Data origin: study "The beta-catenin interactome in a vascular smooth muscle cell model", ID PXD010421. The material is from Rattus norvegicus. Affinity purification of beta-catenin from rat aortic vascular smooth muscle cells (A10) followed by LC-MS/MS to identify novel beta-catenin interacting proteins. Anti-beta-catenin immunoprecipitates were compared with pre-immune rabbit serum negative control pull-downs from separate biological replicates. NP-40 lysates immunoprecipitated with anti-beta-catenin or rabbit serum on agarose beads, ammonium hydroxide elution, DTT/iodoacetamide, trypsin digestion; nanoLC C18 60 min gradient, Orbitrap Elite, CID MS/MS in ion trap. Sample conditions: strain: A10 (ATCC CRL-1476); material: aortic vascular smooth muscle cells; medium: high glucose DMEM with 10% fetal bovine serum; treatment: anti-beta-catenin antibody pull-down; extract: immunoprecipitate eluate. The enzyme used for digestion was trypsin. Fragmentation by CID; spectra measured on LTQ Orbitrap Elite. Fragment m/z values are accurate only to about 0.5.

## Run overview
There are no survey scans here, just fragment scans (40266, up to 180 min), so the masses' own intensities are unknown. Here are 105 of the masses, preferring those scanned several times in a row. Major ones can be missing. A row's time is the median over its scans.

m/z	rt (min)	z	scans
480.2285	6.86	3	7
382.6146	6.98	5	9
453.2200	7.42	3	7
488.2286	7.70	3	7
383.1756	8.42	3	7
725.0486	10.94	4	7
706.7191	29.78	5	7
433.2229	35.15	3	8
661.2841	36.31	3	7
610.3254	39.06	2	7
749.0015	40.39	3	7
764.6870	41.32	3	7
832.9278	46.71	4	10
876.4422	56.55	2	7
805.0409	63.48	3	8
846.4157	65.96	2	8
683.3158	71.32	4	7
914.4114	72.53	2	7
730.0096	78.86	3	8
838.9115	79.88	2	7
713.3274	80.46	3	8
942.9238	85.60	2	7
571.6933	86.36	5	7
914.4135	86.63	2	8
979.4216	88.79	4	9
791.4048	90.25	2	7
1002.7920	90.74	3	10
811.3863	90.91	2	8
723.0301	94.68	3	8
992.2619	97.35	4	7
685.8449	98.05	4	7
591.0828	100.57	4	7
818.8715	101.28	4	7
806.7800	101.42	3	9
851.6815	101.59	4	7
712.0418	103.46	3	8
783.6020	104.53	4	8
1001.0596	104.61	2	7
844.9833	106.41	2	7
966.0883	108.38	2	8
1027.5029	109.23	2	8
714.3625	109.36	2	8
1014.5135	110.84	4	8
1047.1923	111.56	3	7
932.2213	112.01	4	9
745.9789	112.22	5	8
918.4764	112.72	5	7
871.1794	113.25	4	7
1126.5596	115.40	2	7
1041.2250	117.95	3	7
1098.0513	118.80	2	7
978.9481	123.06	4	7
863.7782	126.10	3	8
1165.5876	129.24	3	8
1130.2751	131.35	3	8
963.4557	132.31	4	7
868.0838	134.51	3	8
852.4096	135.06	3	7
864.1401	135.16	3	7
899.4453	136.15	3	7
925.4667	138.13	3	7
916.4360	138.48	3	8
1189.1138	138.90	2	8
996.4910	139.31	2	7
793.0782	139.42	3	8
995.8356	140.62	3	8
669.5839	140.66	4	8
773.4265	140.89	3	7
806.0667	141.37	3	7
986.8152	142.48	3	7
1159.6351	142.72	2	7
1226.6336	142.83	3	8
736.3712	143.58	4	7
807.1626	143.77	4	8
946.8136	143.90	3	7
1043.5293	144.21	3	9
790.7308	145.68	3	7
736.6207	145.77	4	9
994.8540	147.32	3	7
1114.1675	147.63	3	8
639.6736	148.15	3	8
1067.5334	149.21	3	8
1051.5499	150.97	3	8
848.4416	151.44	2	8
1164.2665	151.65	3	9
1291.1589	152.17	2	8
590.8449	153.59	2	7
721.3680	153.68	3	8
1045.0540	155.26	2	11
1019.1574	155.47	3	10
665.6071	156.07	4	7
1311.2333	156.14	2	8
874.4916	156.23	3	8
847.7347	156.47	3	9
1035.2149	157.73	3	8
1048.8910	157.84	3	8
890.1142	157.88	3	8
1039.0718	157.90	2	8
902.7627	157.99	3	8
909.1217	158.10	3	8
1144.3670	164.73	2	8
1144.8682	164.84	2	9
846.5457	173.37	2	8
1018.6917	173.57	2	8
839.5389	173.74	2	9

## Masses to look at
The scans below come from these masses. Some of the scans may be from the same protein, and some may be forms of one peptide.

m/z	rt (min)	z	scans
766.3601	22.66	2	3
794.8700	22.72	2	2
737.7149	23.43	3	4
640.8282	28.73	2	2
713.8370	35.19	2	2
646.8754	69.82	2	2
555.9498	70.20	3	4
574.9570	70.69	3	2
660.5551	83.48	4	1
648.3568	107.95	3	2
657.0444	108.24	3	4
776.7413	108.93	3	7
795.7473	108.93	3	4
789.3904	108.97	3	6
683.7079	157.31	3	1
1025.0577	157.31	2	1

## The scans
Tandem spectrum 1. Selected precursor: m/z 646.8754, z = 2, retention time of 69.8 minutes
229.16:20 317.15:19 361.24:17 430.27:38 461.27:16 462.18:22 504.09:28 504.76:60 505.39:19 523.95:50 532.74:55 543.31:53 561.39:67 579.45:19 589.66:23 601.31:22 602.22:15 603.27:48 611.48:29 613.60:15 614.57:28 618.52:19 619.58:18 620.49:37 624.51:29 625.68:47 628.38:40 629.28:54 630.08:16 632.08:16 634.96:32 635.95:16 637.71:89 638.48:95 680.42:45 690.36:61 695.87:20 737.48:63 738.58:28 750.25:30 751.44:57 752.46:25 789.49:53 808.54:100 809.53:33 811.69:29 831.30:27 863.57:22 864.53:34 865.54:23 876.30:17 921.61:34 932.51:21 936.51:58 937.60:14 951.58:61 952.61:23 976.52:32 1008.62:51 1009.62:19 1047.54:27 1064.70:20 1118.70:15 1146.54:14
Leading candidate: GNISIAH(cam)LLAAR - low, 50%
Assigned peaks:
229.16 20 y2-NH3
317.15 19 y3
361.24 17 n/a
430.27 38 y4
461.27 16 y8++
462.18 22 n/a
504.09 28 n/a
504.76 60 y9++
505.39 19 n/a
523.95 50 n/a
532.74 55 n/a
543.31 53 y5
561.39 67 y10++
579.45 19 n/a
589.66 23 n/a
601.31 22 n/a
602.22 15 n/a
603.27 48 n/a
611.48 29 n/a
613.60 15 n/a
614.57 28 n/a
618.52 19 y11++
619.58 18 n/a
620.49 37 n/a
624.51 29 n/a
625.68 47 n/a
628.38 40 n/a
629.28 54 n/a
630.08 16 n/a
632.08 16 n/a
634.96 32 n/a
635.95 16 n/a
637.71 89 prec-H2O++
638.48 95 n/a
680.42 45 n/a
690.36 61 n/a
695.87 20 n/a
737.48 63 y6
738.58 28 y6 isotope
750.25 30 n/a
751.44 57 n/a
752.46 25 n/a
789.49 53 n/a
808.54 100 y7
809.53 33 y7 isotope
811.69 29 n/a
831.30 27 n/a
863.57 22 b8
864.53 34 n/a
865.54 23 n/a
876.30 17 n/a
921.61 34 y8
932.51 21 n/a
936.51 58 n/a
937.60 14 n/a
951.58 61 n/a
952.61 23 n/a
976.52 32 b9
1008.62 51 y9
1009.62 19 y9 isotope
1047.54 27 b10
1064.70 20 n/a
1118.70 15 b11
1146.54 14 n/a

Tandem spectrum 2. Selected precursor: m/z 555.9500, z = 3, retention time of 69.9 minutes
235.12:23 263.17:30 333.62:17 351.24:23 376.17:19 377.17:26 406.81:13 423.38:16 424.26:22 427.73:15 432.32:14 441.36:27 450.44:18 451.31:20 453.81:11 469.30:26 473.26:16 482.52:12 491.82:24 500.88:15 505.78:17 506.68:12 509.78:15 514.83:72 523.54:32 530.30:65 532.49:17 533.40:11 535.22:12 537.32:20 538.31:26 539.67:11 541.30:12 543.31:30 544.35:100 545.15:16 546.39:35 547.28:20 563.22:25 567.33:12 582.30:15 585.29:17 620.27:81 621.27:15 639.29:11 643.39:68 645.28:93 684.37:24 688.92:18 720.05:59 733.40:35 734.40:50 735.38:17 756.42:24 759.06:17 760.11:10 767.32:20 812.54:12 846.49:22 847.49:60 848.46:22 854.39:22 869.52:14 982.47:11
Leading candidate: RLDVTVQSFGWSDR - high, 99%
Assigned peaks:
235.12 23 n/a
263.17 30 n/a
333.62 17 n/a
351.24 23 n/a
376.17 19 n/a
377.17 26 y3
406.81 13 b7++
423.38 16 n/a
424.26 22 n/a
427.73 15 y7++
432.32 14 n/a
441.36 27 b8-H2O++
450.44 18 b8++
451.31 20 n/a
453.81 11 n/a
469.30 26 n/a
473.26 16 n/a
482.52 12 n/a
491.82 24 y8++
500.88 15 n/a
505.78 17 n/a
506.68 12 n/a
509.78 15 n/a
514.83 72 b9-H2O++
523.54 32 b9++
530.30 65 n/a
532.49 17 n/a
533.40 11 n/a
535.22 12 n/a
537.32 20 n/a
538.31 26 n/a
539.67 11 n/a
541.30 12 y9++
543.31 30 b10-H2O++
544.35 100 n/a
545.15 16 n/a
546.39 35 n/a
547.28 20 n/a
563.22 25 y4
567.33 12 b5-H2O
582.30 15 n/a
585.29 17 b5
620.27 81 y5
621.27 15 y5 isotope
639.29 11 n/a
643.39 68 n/a
645.28 93 b11++
684.37 24 b6
688.92 18 b12++
720.05 59 n/a
733.40 35 n/a
734.40 50 n/a
735.38 17 n/a
756.42 24 n/a
759.06 17 n/a
760.11 10 n/a
767.32 20 y6
812.54 12 b7
846.49 22 n/a
847.49 60 n/a
848.46 22 n/a
854.39 22 y7
869.52 14 n/a
982.47 11 y8

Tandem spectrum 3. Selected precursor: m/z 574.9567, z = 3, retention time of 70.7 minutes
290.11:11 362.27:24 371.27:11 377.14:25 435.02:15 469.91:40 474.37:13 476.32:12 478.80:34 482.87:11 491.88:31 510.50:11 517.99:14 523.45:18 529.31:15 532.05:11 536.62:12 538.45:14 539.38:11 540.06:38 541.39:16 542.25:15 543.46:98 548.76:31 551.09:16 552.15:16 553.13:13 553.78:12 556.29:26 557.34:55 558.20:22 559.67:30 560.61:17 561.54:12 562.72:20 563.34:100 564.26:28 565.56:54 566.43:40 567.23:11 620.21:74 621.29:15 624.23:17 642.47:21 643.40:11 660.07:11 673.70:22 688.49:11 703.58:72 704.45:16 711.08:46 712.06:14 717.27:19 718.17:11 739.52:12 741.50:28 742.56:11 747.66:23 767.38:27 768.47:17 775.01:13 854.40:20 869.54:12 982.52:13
Compared with scan 2, this peptide measures about 57.02 Da heavier. Shared peaks include that scan's y3, y4, y5, y6, y7, y8 and y8++. Moved by the same mass, divided by the ion's charge: that scan's b5 to 642.47, b6 to 741.50, b7 to 869.54, b8++ to 478.80.
Leading candidate: (cam)-RLDVTVQSFGWSDR - low, 50% / RLD(cam)VTVQSFGWSDR - very low, 10%
The fragments leave the site open.
Assigned peaks, taking the likeliest candidate:
290.11 11 y2
362.27 24 n/a
371.27 11 b6++
377.14 25 y3
435.02 15 n/a
469.91 40 b8-H2O++
474.37 13 n/a
476.32 12 n/a
478.80 34 b8++
482.87 11 n/a
491.88 31 y8++
510.50 11 n/a
517.99 14 n/a
523.45 18 n/a
529.31 15 n/a
532.05 11 n/a
536.62 12 n/a
538.45 14 n/a
539.38 11 n/a
540.06 38 n/a
541.39 16 b4 or y9++
542.25 15 n/a
543.46 98 b9-H2O++
548.76 31 n/a
551.09 16 n/a
552.15 16 n/a
553.13 13 n/a
553.78 12 n/a
556.29 26 n/a
557.34 55 n/a
558.20 22 n/a
559.67 30 n/a
560.61 17 n/a
561.54 12 n/a
562.72 20 n/a
563.34 100 y4
564.26 28 y4 isotope
565.56 54 n/a
566.43 40 n/a
567.23 11 n/a
620.21 74 y5
621.29 15 y5 isotope
624.23 17 n/a
642.47 21 b5
643.40 11 b5 isotope
660.07 11 n/a
673.70 22 n/a
688.49 11 n/a
703.58 72 n/a
704.45 16 n/a
711.08 46 n/a
712.06 14 n/a
717.27 19 n/a
718.17 11 n/a
739.52 12 n/a
741.50 28 b6
742.56 11 b6 isotope
747.66 23 n/a
767.38 27 y6
768.47 17 y6 isotope
775.01 13 b13++
854.40 20 y7
869.54 12 b7
982.52 13 y8

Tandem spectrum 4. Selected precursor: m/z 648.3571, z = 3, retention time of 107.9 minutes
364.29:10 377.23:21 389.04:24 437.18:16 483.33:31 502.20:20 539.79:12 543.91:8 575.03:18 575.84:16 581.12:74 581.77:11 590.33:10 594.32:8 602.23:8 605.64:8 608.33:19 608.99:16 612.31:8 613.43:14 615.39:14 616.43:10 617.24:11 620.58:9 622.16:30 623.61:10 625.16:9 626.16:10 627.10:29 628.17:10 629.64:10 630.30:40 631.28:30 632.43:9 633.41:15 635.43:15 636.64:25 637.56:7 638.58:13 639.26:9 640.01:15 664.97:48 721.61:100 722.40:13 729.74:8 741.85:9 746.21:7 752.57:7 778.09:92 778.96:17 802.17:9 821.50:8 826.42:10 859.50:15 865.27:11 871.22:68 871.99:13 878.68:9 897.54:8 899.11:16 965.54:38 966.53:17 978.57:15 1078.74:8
Leading candidate: SDWLILHIPDAHLWVK - high, 99%
Assigned peaks:
364.29 10 n/a
377.23 21 n/a
389.04 24 b3
437.18 16 n/a
483.33 31 y8++
502.20 20 b4
539.79 12 y9++
543.91 8 n/a
575.03 18 n/a
575.84 16 n/a
581.12 74 y14+++
581.77 11 n/a
590.33 10 n/a
594.32 8 n/a
602.23 8 n/a
605.64 8 n/a
608.33 19 y10++
608.99 16 n/a
612.31 8 n/a
613.43 14 n/a
615.39 14 b5
616.43 10 n/a
617.24 11 n/a
620.58 9 n/a
622.16 30 n/a
623.61 10 n/a
625.16 9 n/a
626.16 10 n/a
627.10 29 n/a
628.17 10 n/a
629.64 10 n/a
630.30 40 n/a
631.28 30 n/a
632.43 9 n/a
633.41 15 n/a
635.43 15 n/a
636.64 25 n/a
637.56 7 n/a
638.58 13 n/a
639.26 9 n/a
640.01 15 n/a
664.97 48 y11++
721.61 100 y12++
722.40 13 n/a
729.74 8 n/a
741.85 9 n/a
746.21 7 n/a
752.57 7 n/a
778.09 92 y13++
778.96 17 n/a
802.17 9 n/a
821.50 8 n/a
826.42 10 n/a
859.50 15 n/a
865.27 11 n/a
871.22 68 y14++
871.99 13 n/a
878.68 9 n/a
897.54 8 n/a
899.11 16 b15++
965.54 38 y8
966.53 17 y8 isotope
978.57 15 b8
1078.74 8 y9

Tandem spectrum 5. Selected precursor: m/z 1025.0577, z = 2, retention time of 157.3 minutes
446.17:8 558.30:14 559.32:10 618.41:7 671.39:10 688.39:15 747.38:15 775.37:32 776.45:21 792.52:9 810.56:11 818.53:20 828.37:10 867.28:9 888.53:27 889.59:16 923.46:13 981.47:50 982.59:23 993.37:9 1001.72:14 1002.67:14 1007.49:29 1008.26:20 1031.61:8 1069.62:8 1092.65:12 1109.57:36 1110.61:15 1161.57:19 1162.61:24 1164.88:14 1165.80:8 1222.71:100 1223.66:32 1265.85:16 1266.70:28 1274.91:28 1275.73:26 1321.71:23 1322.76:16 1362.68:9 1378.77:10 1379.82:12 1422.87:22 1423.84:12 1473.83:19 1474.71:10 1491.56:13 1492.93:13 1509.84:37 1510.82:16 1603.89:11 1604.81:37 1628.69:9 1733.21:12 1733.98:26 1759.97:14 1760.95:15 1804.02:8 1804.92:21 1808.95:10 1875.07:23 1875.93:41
Leading candidate: (cam)-NC(cam)LLLLTYLISELEAAR - medium, 75%
Assigned peaks:
446.17 8 y4
558.30 14 b4
559.32 10 n/a
618.41 7 n/a
671.39 10 b5
688.39 15 y6
747.38 15 n/a
775.37 32 y7
776.45 21 y7 isotope
792.52 9 n/a
810.56 11 n/a
818.53 20 n/a
828.37 10 n/a
867.28 9 n/a
888.53 27 y8
889.59 16 y8 isotope
923.46 13 n/a
981.47 50 n/a
982.59 23 n/a
993.37 9 n/a
1001.72 14 y9
1002.67 14 n/a
1007.49 29 n/a
1008.26 20 n/a
1031.61 8 b8-NH3
1069.62 8 n/a
1092.65 12 n/a
1109.57 36 n/a
1110.61 15 n/a
1161.57 19 b9
1162.61 24 n/a
1164.88 14 y10
1165.80 8 y10 isotope
1222.71 100 n/a
1223.66 32 n/a
1265.85 16 y11
1266.70 28 n/a
1274.91 28 b10
1275.73 26 b10 isotope
1321.71 23 n/a
1322.76 16 n/a
1362.68 9 n/a
1378.77 10 y12
1379.82 12 n/a
1422.87 22 n/a
1423.84 12 n/a
1473.83 19 b12-NH3 or y13-H2O
1474.71 10 n/a
1491.56 13 n/a
1492.93 13 n/a
1509.84 37 n/a
1510.82 16 n/a
1603.89 11 b13
1604.81 37 y14
1628.69 9 n/a
1733.21 12 n/a
1733.98 26 n/a
1759.97 14 n/a
1760.95 15 n/a
1804.02 8 b15
1804.92 21 n/a
1808.95 10 n/a
1875.07 23 b16
1875.93 41 n/a

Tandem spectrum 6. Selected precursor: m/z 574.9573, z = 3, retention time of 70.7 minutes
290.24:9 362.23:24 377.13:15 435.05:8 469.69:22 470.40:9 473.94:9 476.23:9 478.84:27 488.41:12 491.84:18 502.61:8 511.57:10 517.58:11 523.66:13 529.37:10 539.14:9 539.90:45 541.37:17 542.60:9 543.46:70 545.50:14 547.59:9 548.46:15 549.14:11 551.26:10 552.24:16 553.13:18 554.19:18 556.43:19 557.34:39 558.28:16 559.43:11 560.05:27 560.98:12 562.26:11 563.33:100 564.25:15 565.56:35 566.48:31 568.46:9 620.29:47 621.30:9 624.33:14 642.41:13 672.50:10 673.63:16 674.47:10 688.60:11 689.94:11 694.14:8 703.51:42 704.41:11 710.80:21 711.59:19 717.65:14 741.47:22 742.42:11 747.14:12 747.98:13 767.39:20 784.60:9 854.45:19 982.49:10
Against scan 2, the neutral mass is about 57.02 Da heavier. The peaks in common include that scan's y3, y4, y5, y6, y7, y8 and y8++. Moved by the same mass, divided by the ion's charge: that scan's b5 to 642.41, b6 to 741.47, b8++ to 478.84, b9++ to 552.24, b12++ to 717.65.
Leading candidate: (cam)-RLDVTVQSFGWSDR - medium, 65% / RLD(cam)VTVQSFGWSDR - very low, 10%
The fragments leave the site open.
Assigned peaks, taking the likeliest candidate:
290.24 9 y2
362.23 24 n/a
377.13 15 y3
435.05 8 n/a
469.69 22 n/a
470.40 9 n/a
473.94 9 n/a
476.23 9 n/a
478.84 27 b8++
488.41 12 n/a
491.84 18 y8++
502.61 8 n/a
511.57 10 n/a
517.58 11 n/a
523.66 13 n/a
529.37 10 n/a
539.14 9 n/a
539.90 45 n/a
541.37 17 b4 or y9++
542.60 9 n/a
543.46 70 b9-H2O++
545.50 14 n/a
547.59 9 n/a
548.46 15 n/a
549.14 11 n/a
551.26 10 n/a
552.24 16 b9++
553.13 18 n/a
554.19 18 n/a
556.43 19 n/a
557.34 39 n/a
558.28 16 n/a
559.43 11 n/a
560.05 27 n/a
560.98 12 n/a
562.26 11 n/a
563.33 100 y4
564.25 15 y4 isotope
565.56 35 n/a
566.48 31 n/a
568.46 9 n/a
620.29 47 y5
621.30 9 y5 isotope
624.33 14 n/a
642.41 13 b5
672.50 10 n/a
673.63 16 n/a
674.47 10 n/a
688.60 11 n/a
689.94 11 n/a
694.14 8 n/a
703.51 42 n/a
704.41 11 n/a
710.80 21 n/a
711.59 19 n/a
717.65 14 b12++
741.47 22 b6
742.42 11 b6 isotope
747.14 12 n/a
747.98 13 n/a
767.39 20 y6
784.60 9 n/a
854.45 19 y7
982.49 10 y8

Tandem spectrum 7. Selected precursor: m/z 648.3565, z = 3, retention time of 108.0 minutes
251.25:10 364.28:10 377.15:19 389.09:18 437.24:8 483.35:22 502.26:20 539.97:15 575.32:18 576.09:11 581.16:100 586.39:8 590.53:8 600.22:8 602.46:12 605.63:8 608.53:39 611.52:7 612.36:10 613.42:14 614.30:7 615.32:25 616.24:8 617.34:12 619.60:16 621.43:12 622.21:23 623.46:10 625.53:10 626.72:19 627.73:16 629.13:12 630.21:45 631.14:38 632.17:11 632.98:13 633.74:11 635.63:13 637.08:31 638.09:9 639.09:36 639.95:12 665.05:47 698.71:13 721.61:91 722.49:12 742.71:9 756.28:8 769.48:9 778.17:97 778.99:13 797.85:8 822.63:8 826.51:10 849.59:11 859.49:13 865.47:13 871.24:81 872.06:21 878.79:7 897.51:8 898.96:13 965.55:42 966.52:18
The same precursor as scan 4 and at about the same time. Recurring here: scan 4's y8++, y9++, y10++, y11++, y12++, y13++, y14++ and y14+++.
Leading candidate: SDWLILHIPDAHLWVK - high, 99%
Assigned peaks:
251.25 10 n/a
364.28 10 n/a
377.15 19 n/a
389.09 18 b3
437.24 8 n/a
483.35 22 y8++
502.26 20 b4
539.97 15 y9++
575.32 18 n/a
576.09 11 n/a
581.16 100 y14+++
586.39 8 n/a
590.53 8 n/a
600.22 8 n/a
602.46 12 n/a
605.63 8 n/a
608.53 39 y10++
611.52 7 n/a
612.36 10 n/a
613.42 14 n/a
614.30 7 n/a
615.32 25 b5
616.24 8 b5 isotope
617.34 12 n/a
619.60 16 y15+++
621.43 12 n/a
622.21 23 n/a
623.46 10 n/a
625.53 10 n/a
626.72 19 n/a
627.73 16 n/a
629.13 12 n/a
630.21 45 n/a
631.14 38 n/a
632.17 11 n/a
632.98 13 n/a
633.74 11 n/a
635.63 13 n/a
637.08 31 n/a
638.09 9 n/a
639.09 36 n/a
639.95 12 n/a
665.05 47 y11++
698.71 13 n/a
721.61 91 y12++
722.49 12 n/a
742.71 9 n/a
756.28 8 b13++
769.48 9 n/a
778.17 97 y13++
778.99 13 n/a
797.85 8 n/a
822.63 8 n/a
826.51 10 n/a
849.59 11 b14++
859.49 13 n/a
865.47 13 b7
871.24 81 y14++
872.06 21 n/a
878.79 7 n/a
897.51 8 n/a
898.96 13 b15++
965.55 42 y8
966.52 18 y8 isotope

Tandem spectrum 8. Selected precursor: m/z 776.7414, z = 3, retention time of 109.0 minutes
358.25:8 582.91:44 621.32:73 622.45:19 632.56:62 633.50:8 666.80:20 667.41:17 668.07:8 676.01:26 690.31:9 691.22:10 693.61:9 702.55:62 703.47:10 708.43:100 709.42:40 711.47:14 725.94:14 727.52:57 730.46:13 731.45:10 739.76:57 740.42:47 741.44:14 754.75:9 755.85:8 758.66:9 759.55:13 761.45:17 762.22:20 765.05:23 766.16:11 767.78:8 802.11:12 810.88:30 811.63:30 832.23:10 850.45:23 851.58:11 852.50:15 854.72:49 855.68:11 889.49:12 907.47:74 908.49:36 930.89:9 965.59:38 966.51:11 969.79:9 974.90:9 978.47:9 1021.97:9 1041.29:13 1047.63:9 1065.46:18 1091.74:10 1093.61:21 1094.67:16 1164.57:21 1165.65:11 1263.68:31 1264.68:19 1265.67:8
Leading candidate: GPLLDDGALLQAVSAGAASPEFTK - high, 99%
Assigned peaks:
358.25 8 n/a
582.91 44 y12++ or b12++
621.32 73 y5
622.45 19 y5 isotope
632.56 62 b13++
633.50 8 n/a
666.80 20 n/a
667.41 17 n/a
668.07 8 n/a
676.01 26 b14++
690.31 9 n/a
691.22 10 n/a
693.61 9 n/a
702.55 62 b15-H2O++
703.47 10 n/a
708.43 100 y6
709.42 40 y6 isotope
711.47 14 b15++
725.94 14 n/a
727.52 57 n/a
730.46 13 n/a
731.45 10 n/a
739.76 57 b16++
740.42 47 n/a
741.44 14 n/a
754.75 9 n/a
755.85 8 n/a
758.66 9 n/a
759.55 13 n/a
761.45 17 n/a
762.22 20 n/a
765.05 23 n/a
766.16 11 n/a
767.78 8 n/a
802.11 12 b18-H2O++
810.88 30 b18++
811.63 30 n/a
832.23 10 n/a
850.45 23 y8
851.58 11 y8 isotope
852.50 15 b9
854.72 49 b19++
855.68 11 n/a
889.49 12 y9-H2O
907.47 74 y9
908.49 36 y9 isotope
930.89 9 n/a
965.59 38 b10
966.51 11 b10 isotope
969.79 9 n/a
974.90 9 n/a
978.47 9 y10
1021.97 9 n/a
1041.29 13 b22++
1047.63 9 n/a
1065.46 18 y11
1091.74 10 b23++
1093.61 21 b11
1094.67 16 b11 isotope
1164.57 21 y12 or b12
1165.65 11 n/a
1263.68 31 b13
1264.68 19 b13 isotope
1265.67 8 n/a

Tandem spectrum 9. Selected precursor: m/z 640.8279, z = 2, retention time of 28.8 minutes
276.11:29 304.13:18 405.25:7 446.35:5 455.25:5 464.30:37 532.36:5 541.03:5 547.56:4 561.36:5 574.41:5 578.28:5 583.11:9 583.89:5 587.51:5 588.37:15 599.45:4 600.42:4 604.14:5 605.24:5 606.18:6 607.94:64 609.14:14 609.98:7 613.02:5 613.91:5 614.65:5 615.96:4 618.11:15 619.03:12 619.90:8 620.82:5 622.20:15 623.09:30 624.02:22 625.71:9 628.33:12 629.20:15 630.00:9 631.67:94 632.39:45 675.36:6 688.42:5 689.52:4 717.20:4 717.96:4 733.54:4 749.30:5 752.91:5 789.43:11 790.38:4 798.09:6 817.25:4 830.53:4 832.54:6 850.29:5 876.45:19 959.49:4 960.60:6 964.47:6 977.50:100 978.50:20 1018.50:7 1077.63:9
Leading candidate: (cam)-FVTSNTQELGK - medium, 70%
Assigned peaks:
276.11 29 a2
304.13 18 b2
405.25 7 b3
446.35 5 y4
455.25 5 n/a
464.30 37 a4
532.36 5 n/a
541.03 5 n/a
547.56 4 n/a
561.36 5 n/a
574.41 5 y5
578.28 5 a5
583.11 9 n/a
583.89 5 n/a
587.51 5 n/a
588.37 15 b5-H2O
599.45 4 n/a
600.42 4 n/a
604.14 5 n/a
605.24 5 n/a
606.18 6 n/a
607.94 64 n/a
609.14 14 n/a
609.98 7 n/a
613.02 5 n/a
613.91 5 n/a
614.65 5 n/a
615.96 4 n/a
618.11 15 n/a
619.03 12 n/a
619.90 8 n/a
620.82 5 n/a
622.20 15 n/a
623.09 30 n/a
624.02 22 n/a
625.71 9 n/a
628.33 12 n/a
629.20 15 n/a
630.00 9 n/a
631.67 94 prec-H2O++
632.39 45 n/a
675.36 6 y6
688.42 5 n/a
689.52 4 n/a
717.20 4 n/a
717.96 4 n/a
733.54 4 n/a
749.30 5 n/a
752.91 5 n/a
789.43 11 y7
790.38 4 y7 isotope
798.09 6 n/a
817.25 4 n/a
830.53 4 n/a
832.54 6 n/a
850.29 5 n/a
876.45 19 y8
959.49 4 y9-H2O
960.60 6 n/a
964.47 6 b8
977.50 100 y9
978.50 20 y9 isotope
1018.50 7 n/a
1077.63 9 b9

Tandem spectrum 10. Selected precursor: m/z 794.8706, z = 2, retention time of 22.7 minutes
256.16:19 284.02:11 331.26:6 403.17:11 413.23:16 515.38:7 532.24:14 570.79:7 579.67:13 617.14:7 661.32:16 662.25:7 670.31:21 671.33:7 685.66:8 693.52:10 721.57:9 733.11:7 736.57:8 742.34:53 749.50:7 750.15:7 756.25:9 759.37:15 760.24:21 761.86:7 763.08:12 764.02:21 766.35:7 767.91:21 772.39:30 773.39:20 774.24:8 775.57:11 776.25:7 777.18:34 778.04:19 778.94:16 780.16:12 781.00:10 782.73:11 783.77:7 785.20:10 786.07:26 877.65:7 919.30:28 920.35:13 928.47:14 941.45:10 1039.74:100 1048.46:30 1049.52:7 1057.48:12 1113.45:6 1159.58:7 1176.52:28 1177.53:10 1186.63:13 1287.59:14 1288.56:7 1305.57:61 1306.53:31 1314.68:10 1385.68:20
Leading candidate: (cam)-ILEQEEEEEQAGK - medium, 70%
Assigned peaks:
256.16 19 a2
284.02 11 n/a
331.26 6 y6++
403.17 11 y4
413.23 16 b3
515.38 7 y5-NH3
532.24 14 y5
570.79 7 n/a
579.67 13 n/a
617.14 7 n/a
661.32 16 y6
662.25 7 y6 isotope
670.31 21 b5
671.33 7 b5 isotope
685.66 8 n/a
693.52 10 n/a
721.57 9 n/a
733.11 7 n/a
736.57 8 n/a
742.34 53 n/a
749.50 7 n/a
750.15 7 n/a
756.25 9 n/a
759.37 15 n/a
760.24 21 n/a
761.86 7 n/a
763.08 12 n/a
764.02 21 n/a
766.35 7 n/a
767.91 21 n/a
772.39 30 y7-H2O
773.39 20 n/a
774.24 8 n/a
775.57 11 n/a
776.25 7 n/a
777.18 34 n/a
778.04 19 n/a
778.94 16 n/a
780.16 12 n/a
781.00 10 n/a
782.73 11 n/a
783.77 7 n/a
785.20 10 n/a
786.07 26 prec-H2O++
877.65 7 n/a
919.30 28 y8
920.35 13 y8 isotope
928.47 14 b7
941.45 10 n/a
1039.74 100 n/a
1048.46 30 y9
1049.52 7 y9 isotope
1057.48 12 b8
1113.45 6 n/a
1159.58 7 y10-NH3
1176.52 28 y10
1177.53 10 y10 isotope
1186.63 13 b9
1287.59 14 y11-H2O
1288.56 7 n/a
1305.57 61 y11
1306.53 31 y11 isotope
1314.68 10 b10
1385.68 20 b11

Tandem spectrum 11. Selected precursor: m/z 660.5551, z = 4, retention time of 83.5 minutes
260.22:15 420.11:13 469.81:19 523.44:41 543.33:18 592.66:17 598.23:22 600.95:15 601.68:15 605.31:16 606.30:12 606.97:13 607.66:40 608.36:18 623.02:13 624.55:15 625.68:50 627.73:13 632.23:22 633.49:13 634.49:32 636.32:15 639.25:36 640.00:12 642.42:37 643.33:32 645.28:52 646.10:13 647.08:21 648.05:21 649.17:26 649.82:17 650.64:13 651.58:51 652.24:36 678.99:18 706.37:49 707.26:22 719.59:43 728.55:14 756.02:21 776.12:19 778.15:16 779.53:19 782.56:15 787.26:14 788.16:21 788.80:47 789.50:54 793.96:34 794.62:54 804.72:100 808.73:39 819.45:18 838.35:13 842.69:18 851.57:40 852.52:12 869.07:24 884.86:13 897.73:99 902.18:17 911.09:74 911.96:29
Leading candidate: DTSNHFHVFVGDLSPEITTEDIK with a calcium ion in place of two protons (+37.947 Da); the site is not settled - fairly high, 90%
Assigned peaks:
260.22 15 y2
420.11 13 n/a
469.81 19 b8++
523.44 41 y9++
543.33 18 b9++
592.66 17 n/a
598.23 22 n/a
600.95 15 n/a
601.68 15 n/a
605.31 16 y5
606.30 12 n/a
606.97 13 n/a
607.66 40 b16+++
608.36 18 n/a
623.02 13 n/a
624.55 15 n/a
625.68 50 n/a
627.73 13 n/a
632.23 22 n/a
633.49 13 n/a
634.49 32 n/a
636.32 15 n/a
639.25 36 n/a
640.00 12 n/a
642.42 37 n/a
643.33 32 n/a
645.28 52 n/a
646.10 13 n/a
647.08 21 n/a
648.05 21 n/a
649.17 26 n/a
649.82 17 n/a
650.64 13 n/a
651.58 51 n/a
652.24 36 n/a
678.99 18 n/a
706.37 49 y6
707.26 22 y6 isotope
719.59 43 n/a
728.55 14 y13++
756.02 21 n/a
776.12 19 n/a
778.15 16 y14++
779.53 19 n/a
782.56 15 n/a
787.26 14 n/a
788.16 21 n/a
788.80 47 n/a
789.50 54 n/a
793.96 34 n/a
794.62 54 n/a
804.72 100 n/a
808.73 39 y21+++
819.45 18 y7
838.35 13 n/a
842.69 18 n/a
851.57 40 y15++
852.52 12 n/a
869.07 24 n/a
884.86 13 n/a
897.73 99 n/a
902.18 17 n/a
911.09 74 b16++
911.96 29 n/a

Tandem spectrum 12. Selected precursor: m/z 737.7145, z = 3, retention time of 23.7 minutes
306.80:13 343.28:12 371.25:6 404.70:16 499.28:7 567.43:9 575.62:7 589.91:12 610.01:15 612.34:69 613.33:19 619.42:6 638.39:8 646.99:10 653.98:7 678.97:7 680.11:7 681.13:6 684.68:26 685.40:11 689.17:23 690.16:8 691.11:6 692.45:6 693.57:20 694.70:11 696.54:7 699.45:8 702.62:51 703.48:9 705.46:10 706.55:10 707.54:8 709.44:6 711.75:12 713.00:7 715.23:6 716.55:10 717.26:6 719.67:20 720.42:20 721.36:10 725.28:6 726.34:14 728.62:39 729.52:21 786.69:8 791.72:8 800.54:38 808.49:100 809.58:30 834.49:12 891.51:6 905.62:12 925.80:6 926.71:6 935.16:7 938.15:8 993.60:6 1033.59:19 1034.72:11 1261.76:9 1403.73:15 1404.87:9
Leading candidate: AAPPPGQSQAQGQGQPVPTAPAR - high, 99%
Assigned peaks:
306.80 13 y6++
343.28 12 y3
371.25 6 n/a
404.70 16 n/a
499.28 7 n/a
567.43 9 n/a
575.62 7 n/a
589.91 12 y12++
610.01 15 b13++
612.34 69 y6
613.33 19 y6 isotope
619.42 6 b7
638.39 8 b14++
646.99 10 n/a
653.98 7 y13++
678.97 7 n/a
680.11 7 n/a
681.13 6 n/a
684.68 26 n/a
685.40 11 n/a
689.17 23 n/a
690.16 8 n/a
691.11 6 n/a
692.45 6 n/a
693.57 20 b15-H2O++ or y7-H2O
694.70 11 n/a
696.54 7 n/a
699.45 8 n/a
702.62 51 b15++
703.48 9 n/a
705.46 10 n/a
706.55 10 b8
707.54 8 n/a
709.44 6 n/a
711.75 12 n/a
713.00 7 n/a
715.23 6 n/a
716.55 10 n/a
717.26 6 n/a
719.67 20 n/a
720.42 20 n/a
721.36 10 n/a
725.28 6 n/a
726.34 14 n/a
728.62 39 n/a
729.52 21 n/a
786.69 8 n/a
791.72 8 n/a
800.54 38 b17++
808.49 100 y8
809.58 30 y8 isotope
834.49 12 b9
891.51 6 n/a
905.62 12 b10
925.80 6 n/a
926.71 6 n/a
935.16 7 b20++
938.15 8 y19++
993.60 6 y10
1033.59 19 b11
1034.72 11 b11 isotope
1261.76 9 n/a
1403.73 15 b15
1404.87 9 b15 isotope

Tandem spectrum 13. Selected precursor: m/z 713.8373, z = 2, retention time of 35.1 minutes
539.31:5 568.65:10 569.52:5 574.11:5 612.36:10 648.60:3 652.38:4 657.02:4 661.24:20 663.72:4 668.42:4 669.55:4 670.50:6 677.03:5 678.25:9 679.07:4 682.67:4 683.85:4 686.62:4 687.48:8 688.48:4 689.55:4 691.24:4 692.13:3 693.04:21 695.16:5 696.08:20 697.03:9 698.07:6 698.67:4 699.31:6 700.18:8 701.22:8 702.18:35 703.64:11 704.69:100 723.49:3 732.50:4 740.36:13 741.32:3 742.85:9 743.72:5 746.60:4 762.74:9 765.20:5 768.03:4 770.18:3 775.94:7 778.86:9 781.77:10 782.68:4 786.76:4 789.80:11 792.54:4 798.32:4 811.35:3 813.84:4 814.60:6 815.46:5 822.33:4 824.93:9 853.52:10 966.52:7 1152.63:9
Leading candidate: NC(cam)GELLQSTYNK - high, 99%
Assigned peaks:
539.31 5 n/a
568.65 10 n/a
569.52 5 n/a
574.11 5 n/a
612.36 10 y5
648.60 3 n/a
652.38 4 n/a
657.02 4 n/a
661.24 20 n/a
663.72 4 n/a
668.42 4 n/a
669.55 4 n/a
670.50 6 n/a
677.03 5 n/a
678.25 9 n/a
679.07 4 n/a
682.67 4 n/a
683.85 4 n/a
686.62 4 n/a
687.48 8 b6
688.48 4 b6 isotope
689.55 4 n/a
691.24 4 n/a
692.13 3 n/a
693.04 21 n/a
695.16 5 n/a
696.08 20 n/a
697.03 9 n/a
698.07 6 n/a
698.67 4 n/a
699.31 6 n/a
700.18 8 n/a
701.22 8 n/a
702.18 35 n/a
703.64 11 n/a
704.69 100 prec-H2O++
723.49 3 n/a
732.50 4 n/a
740.36 13 y6
741.32 3 y6 isotope
742.85 9 n/a
743.72 5 n/a
746.60 4 n/a
762.74 9 n/a
765.20 5 n/a
768.03 4 n/a
770.18 3 n/a
775.94 7 n/a
778.86 9 n/a
781.77 10 n/a
782.68 4 n/a
786.76 4 n/a
789.80 11 n/a
792.54 4 n/a
798.32 4 b7-NH3
811.35 3 n/a
813.84 4 n/a
814.60 6 n/a
815.46 5 b7
822.33 4 n/a
824.93 9 n/a
853.52 10 y7
966.52 7 y8
1152.63 9 y10

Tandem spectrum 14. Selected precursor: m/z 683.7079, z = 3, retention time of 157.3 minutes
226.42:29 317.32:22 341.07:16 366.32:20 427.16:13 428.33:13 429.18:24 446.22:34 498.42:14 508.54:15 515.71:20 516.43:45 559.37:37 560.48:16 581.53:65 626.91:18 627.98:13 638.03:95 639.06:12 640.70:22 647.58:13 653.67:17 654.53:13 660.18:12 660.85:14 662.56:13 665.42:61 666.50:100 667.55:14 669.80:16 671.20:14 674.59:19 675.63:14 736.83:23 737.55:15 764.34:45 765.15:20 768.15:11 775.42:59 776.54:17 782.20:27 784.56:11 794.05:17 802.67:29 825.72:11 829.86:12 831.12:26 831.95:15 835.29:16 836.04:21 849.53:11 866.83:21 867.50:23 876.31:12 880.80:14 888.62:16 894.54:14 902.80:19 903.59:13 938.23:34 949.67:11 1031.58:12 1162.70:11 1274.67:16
Leading candidate: (cam)-NC(cam)LLLLTYLISELEAAR - low, 40%
Assigned peaks:
226.42 29 n/a
317.32 22 y3
341.07 16 n/a
366.32 20 n/a
427.16 13 b3-H2O
428.33 13 y4-H2O or b3-NH3
429.18 24 y4-NH3
446.22 34 y4
498.42 14 n/a
508.54 15 n/a
515.71 20 n/a
516.43 45 n/a
559.37 37 y5
560.48 16 y5 isotope
581.53 65 b9++
626.91 18 n/a
627.98 13 n/a
638.03 95 b10++
639.06 12 n/a
640.70 22 n/a
647.58 13 n/a
653.67 17 n/a
654.53 13 n/a
660.18 12 n/a
660.85 14 n/a
662.56 13 n/a
665.42 61 n/a
666.50 100 n/a
667.55 14 n/a
669.80 16 n/a
671.20 14 n/a
674.59 19 n/a
675.63 14 n/a
736.83 23 n/a
737.55 15 n/a
764.34 45 n/a
765.15 20 n/a
768.15 11 n/a
775.42 59 y7
776.54 17 y7 isotope
782.20 27 n/a
784.56 11 b6
794.05 17 n/a
802.67 29 b13++
825.72 11 n/a
829.86 12 n/a
831.12 26 n/a
831.95 15 n/a
835.29 16 n/a
836.04 21 n/a
849.53 11 n/a
866.83 21 n/a
867.50 23 n/a
876.31 12 n/a
880.80 14 n/a
888.62 16 y8
894.54 14 n/a
902.80 19 b15++
903.59 13 n/a
938.23 34 b16++
949.67 11 n/a
1031.58 12 n/a
1162.70 11 n/a
1274.67 16 b10

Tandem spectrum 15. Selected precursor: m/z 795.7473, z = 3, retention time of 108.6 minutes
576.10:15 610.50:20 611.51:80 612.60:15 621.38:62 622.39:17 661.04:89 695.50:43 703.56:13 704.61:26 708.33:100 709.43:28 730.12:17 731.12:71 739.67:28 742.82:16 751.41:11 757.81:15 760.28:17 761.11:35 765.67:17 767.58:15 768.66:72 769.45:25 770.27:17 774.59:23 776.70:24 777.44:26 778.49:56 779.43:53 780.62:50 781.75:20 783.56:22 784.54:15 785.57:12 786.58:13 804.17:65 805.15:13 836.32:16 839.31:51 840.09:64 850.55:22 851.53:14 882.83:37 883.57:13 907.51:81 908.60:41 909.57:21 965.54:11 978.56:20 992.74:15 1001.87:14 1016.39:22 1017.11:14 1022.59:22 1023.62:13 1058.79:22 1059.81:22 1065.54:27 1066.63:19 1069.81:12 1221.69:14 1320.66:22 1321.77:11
Leading candidate: not identified

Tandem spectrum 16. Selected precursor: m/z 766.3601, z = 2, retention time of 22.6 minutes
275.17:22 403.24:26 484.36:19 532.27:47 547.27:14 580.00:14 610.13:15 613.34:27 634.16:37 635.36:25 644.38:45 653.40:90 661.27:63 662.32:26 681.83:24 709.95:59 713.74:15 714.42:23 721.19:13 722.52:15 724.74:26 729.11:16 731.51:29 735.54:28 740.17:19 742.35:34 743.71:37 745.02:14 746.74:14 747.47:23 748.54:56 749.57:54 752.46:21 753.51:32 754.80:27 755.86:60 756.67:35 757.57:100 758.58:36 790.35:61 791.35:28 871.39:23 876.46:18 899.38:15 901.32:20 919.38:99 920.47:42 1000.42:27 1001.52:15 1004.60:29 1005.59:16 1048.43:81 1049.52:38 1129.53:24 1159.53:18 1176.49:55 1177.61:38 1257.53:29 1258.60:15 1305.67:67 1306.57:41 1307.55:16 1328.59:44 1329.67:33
Leading candidate: ILEQEEEEEQAGK - high, 99%
Assigned peaks:
275.17 22 y3
403.24 26 y4
484.36 19 b4
532.27 47 y5
547.27 14 n/a
580.00 14 n/a
610.13 15 n/a
613.34 27 b5
634.16 37 n/a
635.36 25 n/a
644.38 45 n/a
653.40 90 y11++
661.27 63 y6
662.32 26 y6 isotope
681.83 24 n/a
709.95 59 y12++
713.74 15 n/a
714.42 23 n/a
721.19 13 n/a
722.52 15 n/a
724.74 26 n/a
729.11 16 n/a
731.51 29 n/a
735.54 28 n/a
740.17 19 n/a
742.35 34 b6
743.71 37 n/a
745.02 14 n/a
746.74 14 n/a
747.47 23 n/a
748.54 56 n/a
749.57 54 n/a
752.46 21 n/a
753.51 32 n/a
754.80 27 n/a
755.86 60 n/a
756.67 35 n/a
757.57 100 prec-H2O++
758.58 36 n/a
790.35 61 y7
791.35 28 y7 isotope
871.39 23 b7
876.46 18 n/a
899.38 15 n/a
901.32 20 n/a
919.38 99 y8
920.47 42 y8 isotope
1000.42 27 b8
1001.52 15 b8 isotope
1004.60 29 n/a
1005.59 16 n/a
1048.43 81 y9
1049.52 38 y9 isotope
1129.53 24 b9
1159.53 18 n/a
1176.49 55 y10
1177.61 38 y10 isotope
1257.53 29 b10
1258.60 15 b10 isotope
1305.67 67 y11
1306.57 41 y11 isotope
1307.55 16 n/a
1328.59 44 b11
1329.67 33 b11 isotope

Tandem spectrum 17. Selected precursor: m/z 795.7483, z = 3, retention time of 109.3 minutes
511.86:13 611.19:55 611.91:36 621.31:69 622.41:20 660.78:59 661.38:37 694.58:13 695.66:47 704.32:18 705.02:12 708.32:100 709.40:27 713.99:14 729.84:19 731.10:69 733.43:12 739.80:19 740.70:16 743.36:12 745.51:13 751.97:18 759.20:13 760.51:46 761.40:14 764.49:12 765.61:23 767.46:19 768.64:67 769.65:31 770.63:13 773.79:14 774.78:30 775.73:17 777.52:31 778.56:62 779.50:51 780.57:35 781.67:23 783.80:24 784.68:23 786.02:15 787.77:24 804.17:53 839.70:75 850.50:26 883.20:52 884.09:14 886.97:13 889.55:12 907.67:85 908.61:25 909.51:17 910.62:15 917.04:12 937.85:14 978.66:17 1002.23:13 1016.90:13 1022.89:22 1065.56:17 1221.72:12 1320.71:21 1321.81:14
Leading candidate: (cam)-GPLLDDGALLQAVSAGAASPEFTK - very low, 20% / GPLLD(cam)DGALLQAVSAGAASPEFTK - very low, 10%
The fragments leave the site open.
Assigned peaks, taking the likeliest candidate:
511.86 13 n/a
611.19 55 b12++
611.91 36 n/a
621.31 69 y5
622.41 20 y5 isotope
660.78 59 b13++
661.38 37 n/a
694.58 13 n/a
695.66 47 b14-H2O++
704.32 18 b14++
705.02 12 n/a
708.32 100 y6
709.40 27 y6 isotope
713.99 14 n/a
729.84 19 n/a
731.10 69 b15-H2O++
733.43 12 n/a
739.80 19 n/a
740.70 16 n/a
743.36 12 n/a
745.51 13 n/a
751.97 18 n/a
759.20 13 n/a
760.51 46 n/a
761.40 14 n/a
764.49 12 n/a
765.61 23 n/a
767.46 19 n/a
768.64 67 b16++
769.65 31 n/a
770.63 13 n/a
773.79 14 n/a
774.78 30 n/a
775.73 17 n/a
777.52 31 n/a
778.56 62 n/a
779.50 51 n/a
780.57 35 n/a
781.67 23 n/a
783.80 24 n/a
784.68 23 n/a
786.02 15 n/a
787.77 24 n/a
804.17 53 b17++
839.70 75 b18++
850.50 26 y8
883.20 52 b19++
884.09 14 n/a
886.97 13 n/a
889.55 12 y9-H2O
907.67 85 y9
908.61 25 y9 isotope
909.51 17 n/a
910.62 15 n/a
917.04 12 y19++
937.85 14 n/a
978.66 17 y10
1002.23 13 n/a
1016.90 13 n/a
1022.89 22 n/a
1065.56 17 y11
1221.72 12 b12
1320.71 21 b13
1321.81 14 b13 isotope

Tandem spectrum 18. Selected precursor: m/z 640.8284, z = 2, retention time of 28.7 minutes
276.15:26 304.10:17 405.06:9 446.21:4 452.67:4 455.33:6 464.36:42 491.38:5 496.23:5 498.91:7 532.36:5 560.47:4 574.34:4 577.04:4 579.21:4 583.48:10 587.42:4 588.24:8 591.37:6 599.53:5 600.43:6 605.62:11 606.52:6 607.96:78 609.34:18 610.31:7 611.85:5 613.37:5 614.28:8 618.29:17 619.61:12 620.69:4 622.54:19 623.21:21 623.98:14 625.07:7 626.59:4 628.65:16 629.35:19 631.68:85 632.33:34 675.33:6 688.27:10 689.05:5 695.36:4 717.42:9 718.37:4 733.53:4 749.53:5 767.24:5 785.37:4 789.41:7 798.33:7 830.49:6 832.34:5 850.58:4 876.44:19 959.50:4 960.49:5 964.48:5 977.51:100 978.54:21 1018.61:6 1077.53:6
Leading candidate: (cam)-FVTSNTQELGK - medium, 70%
Assigned peaks:
276.15 26 a2
304.10 17 b2
405.06 9 b3
446.21 4 y4
452.67 4 n/a
455.33 6 n/a
464.36 42 a4
491.38 5 n/a
496.23 5 n/a
498.91 7 n/a
532.36 5 n/a
560.47 4 n/a
574.34 4 y5
577.04 4 n/a
579.21 4 n/a
583.48 10 n/a
587.42 4 n/a
588.24 8 b5-H2O
591.37 6 n/a
599.53 5 n/a
600.43 6 n/a
605.62 11 n/a
606.52 6 n/a
607.96 78 n/a
609.34 18 n/a
610.31 7 n/a
611.85 5 n/a
613.37 5 n/a
614.28 8 n/a
618.29 17 n/a
619.61 12 n/a
620.69 4 n/a
622.54 19 n/a
623.21 21 n/a
623.98 14 n/a
625.07 7 n/a
626.59 4 n/a
628.65 16 n/a
629.35 19 n/a
631.68 85 prec-H2O++
632.33 34 n/a
675.33 6 y6
688.27 10 n/a
689.05 5 n/a
695.36 4 n/a
717.42 9 n/a
718.37 4 n/a
733.53 4 n/a
749.53 5 n/a
767.24 5 n/a
785.37 4 n/a
789.41 7 y7
798.33 7 n/a
830.49 6 n/a
832.34 5 n/a
850.58 4 n/a
876.44 19 y8
959.50 4 y9-H2O
960.49 5 y9-NH3
964.48 5 b8
977.51 100 y9
978.54 21 y9 isotope
1018.61 6 n/a
1077.53 6 b9

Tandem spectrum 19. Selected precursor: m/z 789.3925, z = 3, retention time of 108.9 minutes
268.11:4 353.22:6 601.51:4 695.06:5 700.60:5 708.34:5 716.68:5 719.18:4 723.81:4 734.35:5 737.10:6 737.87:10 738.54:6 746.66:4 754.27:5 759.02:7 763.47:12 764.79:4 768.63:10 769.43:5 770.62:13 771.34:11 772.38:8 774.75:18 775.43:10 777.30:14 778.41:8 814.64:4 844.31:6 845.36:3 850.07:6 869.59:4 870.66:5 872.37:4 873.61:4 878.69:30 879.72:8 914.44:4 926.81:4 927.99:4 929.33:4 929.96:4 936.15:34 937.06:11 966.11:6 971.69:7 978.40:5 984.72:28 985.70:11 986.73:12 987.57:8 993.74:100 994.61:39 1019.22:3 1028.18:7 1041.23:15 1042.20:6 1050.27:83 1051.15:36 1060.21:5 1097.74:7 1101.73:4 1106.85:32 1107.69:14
Leading candidate: GPLLDDGALLQAVSAGAASPEFTK plus a potassium ion in place of a proton (+37.956 Da), site not determined - low, 40%
Assigned peaks:
268.11 4 b3
353.22 6 n/a
601.51 4 n/a
695.06 5 n/a
700.60 5 n/a
708.34 5 y6
716.68 5 n/a
719.18 4 n/a
723.81 4 n/a
734.35 5 n/a
737.10 6 n/a
737.87 10 n/a
738.54 6 n/a
746.66 4 n/a
754.27 5 n/a
759.02 7 n/a
763.47 12 n/a
764.79 4 n/a
768.63 10 n/a
769.43 5 n/a
770.62 13 n/a
771.34 11 n/a
772.38 8 n/a
774.75 18 n/a
775.43 10 n/a
777.30 14 b8
778.41 8 b8 isotope
814.64 4 n/a
844.31 6 n/a
845.36 3 n/a
850.07 6 n/a
869.59 4 n/a
870.66 5 n/a
872.37 4 b9-H2O
873.61 4 n/a
878.69 30 n/a
879.72 8 n/a
914.44 4 n/a
926.81 4 n/a
927.99 4 n/a
929.33 4 n/a
929.96 4 n/a
936.15 34 y19++
937.06 11 n/a
966.11 6 n/a
971.69 7 n/a
978.40 5 y10
984.72 28 y20-H2O++
985.70 11 n/a
986.73 12 b21++
987.57 8 n/a
993.74 100 y20++
994.61 39 n/a
1019.22 3 n/a
1028.18 7 n/a
1041.23 15 y21-H2O++
1042.20 6 n/a
1050.27 83 y21++
1051.15 36 n/a
1060.21 5 n/a
1097.74 7 n/a
1101.73 4 n/a
1106.85 32 y22++
1107.69 14 n/a

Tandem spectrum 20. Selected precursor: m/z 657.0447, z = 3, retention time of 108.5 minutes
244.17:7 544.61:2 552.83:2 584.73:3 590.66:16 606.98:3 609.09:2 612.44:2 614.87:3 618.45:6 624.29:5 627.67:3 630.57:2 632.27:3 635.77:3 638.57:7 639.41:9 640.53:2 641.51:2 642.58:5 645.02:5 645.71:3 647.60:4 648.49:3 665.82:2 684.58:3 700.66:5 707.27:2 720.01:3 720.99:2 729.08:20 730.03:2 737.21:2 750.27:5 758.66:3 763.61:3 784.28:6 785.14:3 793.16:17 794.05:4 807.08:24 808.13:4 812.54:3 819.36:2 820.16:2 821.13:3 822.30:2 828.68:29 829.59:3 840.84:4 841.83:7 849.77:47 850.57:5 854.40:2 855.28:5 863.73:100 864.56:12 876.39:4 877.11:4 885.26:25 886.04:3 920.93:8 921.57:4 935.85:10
Leading candidate: (cam)-KVQSGNINAAKTIADIIR - very low, 15% / KVQSGNINAAKTIAD(cam)IIR - very low, 10% / KVQSGNINAAK(cam)TIADIIR - very low, 5%
The fragments leave the site open.
Assigned peaks, taking the likeliest candidate: nothing assigned

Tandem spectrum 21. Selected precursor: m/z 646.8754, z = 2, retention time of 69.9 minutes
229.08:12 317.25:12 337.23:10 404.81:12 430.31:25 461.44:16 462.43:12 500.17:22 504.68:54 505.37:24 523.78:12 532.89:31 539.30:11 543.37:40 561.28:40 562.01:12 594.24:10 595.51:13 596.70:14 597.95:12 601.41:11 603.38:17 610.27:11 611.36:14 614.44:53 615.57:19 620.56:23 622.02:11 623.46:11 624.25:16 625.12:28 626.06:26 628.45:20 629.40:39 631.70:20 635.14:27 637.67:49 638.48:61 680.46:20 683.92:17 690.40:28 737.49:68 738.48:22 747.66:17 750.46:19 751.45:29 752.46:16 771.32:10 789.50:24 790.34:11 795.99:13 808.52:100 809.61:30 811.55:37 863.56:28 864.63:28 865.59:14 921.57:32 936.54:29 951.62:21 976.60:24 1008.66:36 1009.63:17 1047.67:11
Leading candidate: GNISIAH(cam)LLAAR - medium, 75%
Assigned peaks:
229.08 12 n/a
317.25 12 y3
337.23 10 n/a
404.81 12 y7++
430.31 25 y4
461.44 16 y8++
462.43 12 n/a
500.17 22 n/a
504.68 54 y9++
505.37 24 n/a
523.78 12 n/a
532.89 31 n/a
539.30 11 b6-NH3
543.37 40 y5
561.28 40 y10++
562.01 12 n/a
594.24 10 n/a
595.51 13 n/a
596.70 14 n/a
597.95 12 n/a
601.41 11 n/a
603.38 17 n/a
610.27 11 n/a
611.36 14 n/a
614.44 53 n/a
615.57 19 n/a
620.56 23 n/a
622.02 11 n/a
623.46 11 n/a
624.25 16 n/a
625.12 28 n/a
626.06 26 n/a
628.45 20 n/a
629.40 39 n/a
631.70 20 n/a
635.14 27 n/a
637.67 49 prec-H2O++
638.48 61 n/a
680.46 20 n/a
683.92 17 n/a
690.40 28 n/a
737.49 68 y6
738.48 22 y6 isotope
747.66 17 n/a
750.46 19 b7
751.45 29 n/a
752.46 16 n/a
771.32 10 n/a
789.50 24 n/a
790.34 11 n/a
795.99 13 n/a
808.52 100 y7
809.61 30 y7 isotope
811.55 37 n/a
863.56 28 b8
864.63 28 n/a
865.59 14 n/a
921.57 32 y8
936.54 29 n/a
951.62 21 n/a
976.60 24 b9
1008.66 36 y9
1009.63 17 y9 isotope
1047.67 11 b10

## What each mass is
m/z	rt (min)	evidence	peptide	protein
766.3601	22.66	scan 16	ILEQEEEEEQAGK	Srrt
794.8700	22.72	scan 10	(cam)-ILEQEEEEEQAGK (uncertain)	Srrt, if the peptide is right
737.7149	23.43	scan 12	AAPPPGQSQAQGQGQPVPTAPAR	Smarcd3
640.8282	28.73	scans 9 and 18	(cam)-FVTSNTQELGK (uncertain)	Srrt, if the peptide is right
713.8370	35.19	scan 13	NC(cam)GELLQSTYNK	Dap3
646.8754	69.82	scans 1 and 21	GNISIAH(cam)LLAAR (uncertain)	Fam98a, if the peptide is right
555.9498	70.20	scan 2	RLDVTVQSFGWSDR	Fam98a
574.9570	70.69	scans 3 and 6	(cam)-RLDVTVQSFGWSDR (uncertain)	Fam98a, if the peptide is right
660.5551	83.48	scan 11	DTSNHFHVFVGDLSPEITTEDIK with a calcium ion in place of two protons (+37.947 Da); the site is not settled	Tial1
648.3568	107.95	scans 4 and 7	SDWLILHIPDAHLWVK	Dap3
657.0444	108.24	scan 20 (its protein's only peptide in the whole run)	(cam)-KVQSGNINAAKTIADIIR (only a guess)	Cct3, if the peptide is right (rests on one peptide)
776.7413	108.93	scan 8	GPLLDDGALLQAVSAGAASPEFTK	Fam98a
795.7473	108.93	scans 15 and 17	(cam)-GPLLDDGALLQAVSAGAASPEFTK (only a guess)	Fam98a, if the peptide is right
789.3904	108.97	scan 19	GPLLDDGALLQAVSAGAASPEFTK and a potassium ion in place of a proton (+37.956 Da), position not fixed by the fragments (only a guess)	Fam98a, if the peptide is right
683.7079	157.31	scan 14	(cam)-NC(cam)LLLLTYLISELEAAR (only a guess)	Fam98a, if the peptide is right
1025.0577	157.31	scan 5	(cam)-NC(cam)LLLLTYLISELEAAR (uncertain)	Fam98a, if the peptide is right

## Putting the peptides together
- Scans 2 and 8: 2 peptides of Protein FAM98A (Fam98a, Q5FWT1). These scans cover residues 21-44 and 225-238 of its 515 residues. Scans 1, 3, 5, 6, 14, 17, 19 and 21 may belong here too.
- Scans 4, 7 and 13: 2 peptides of Small ribosomal subunit protein mS29 (Dap3, A0A0G2K264). These scans cover residues 146-173 of its 412 residues.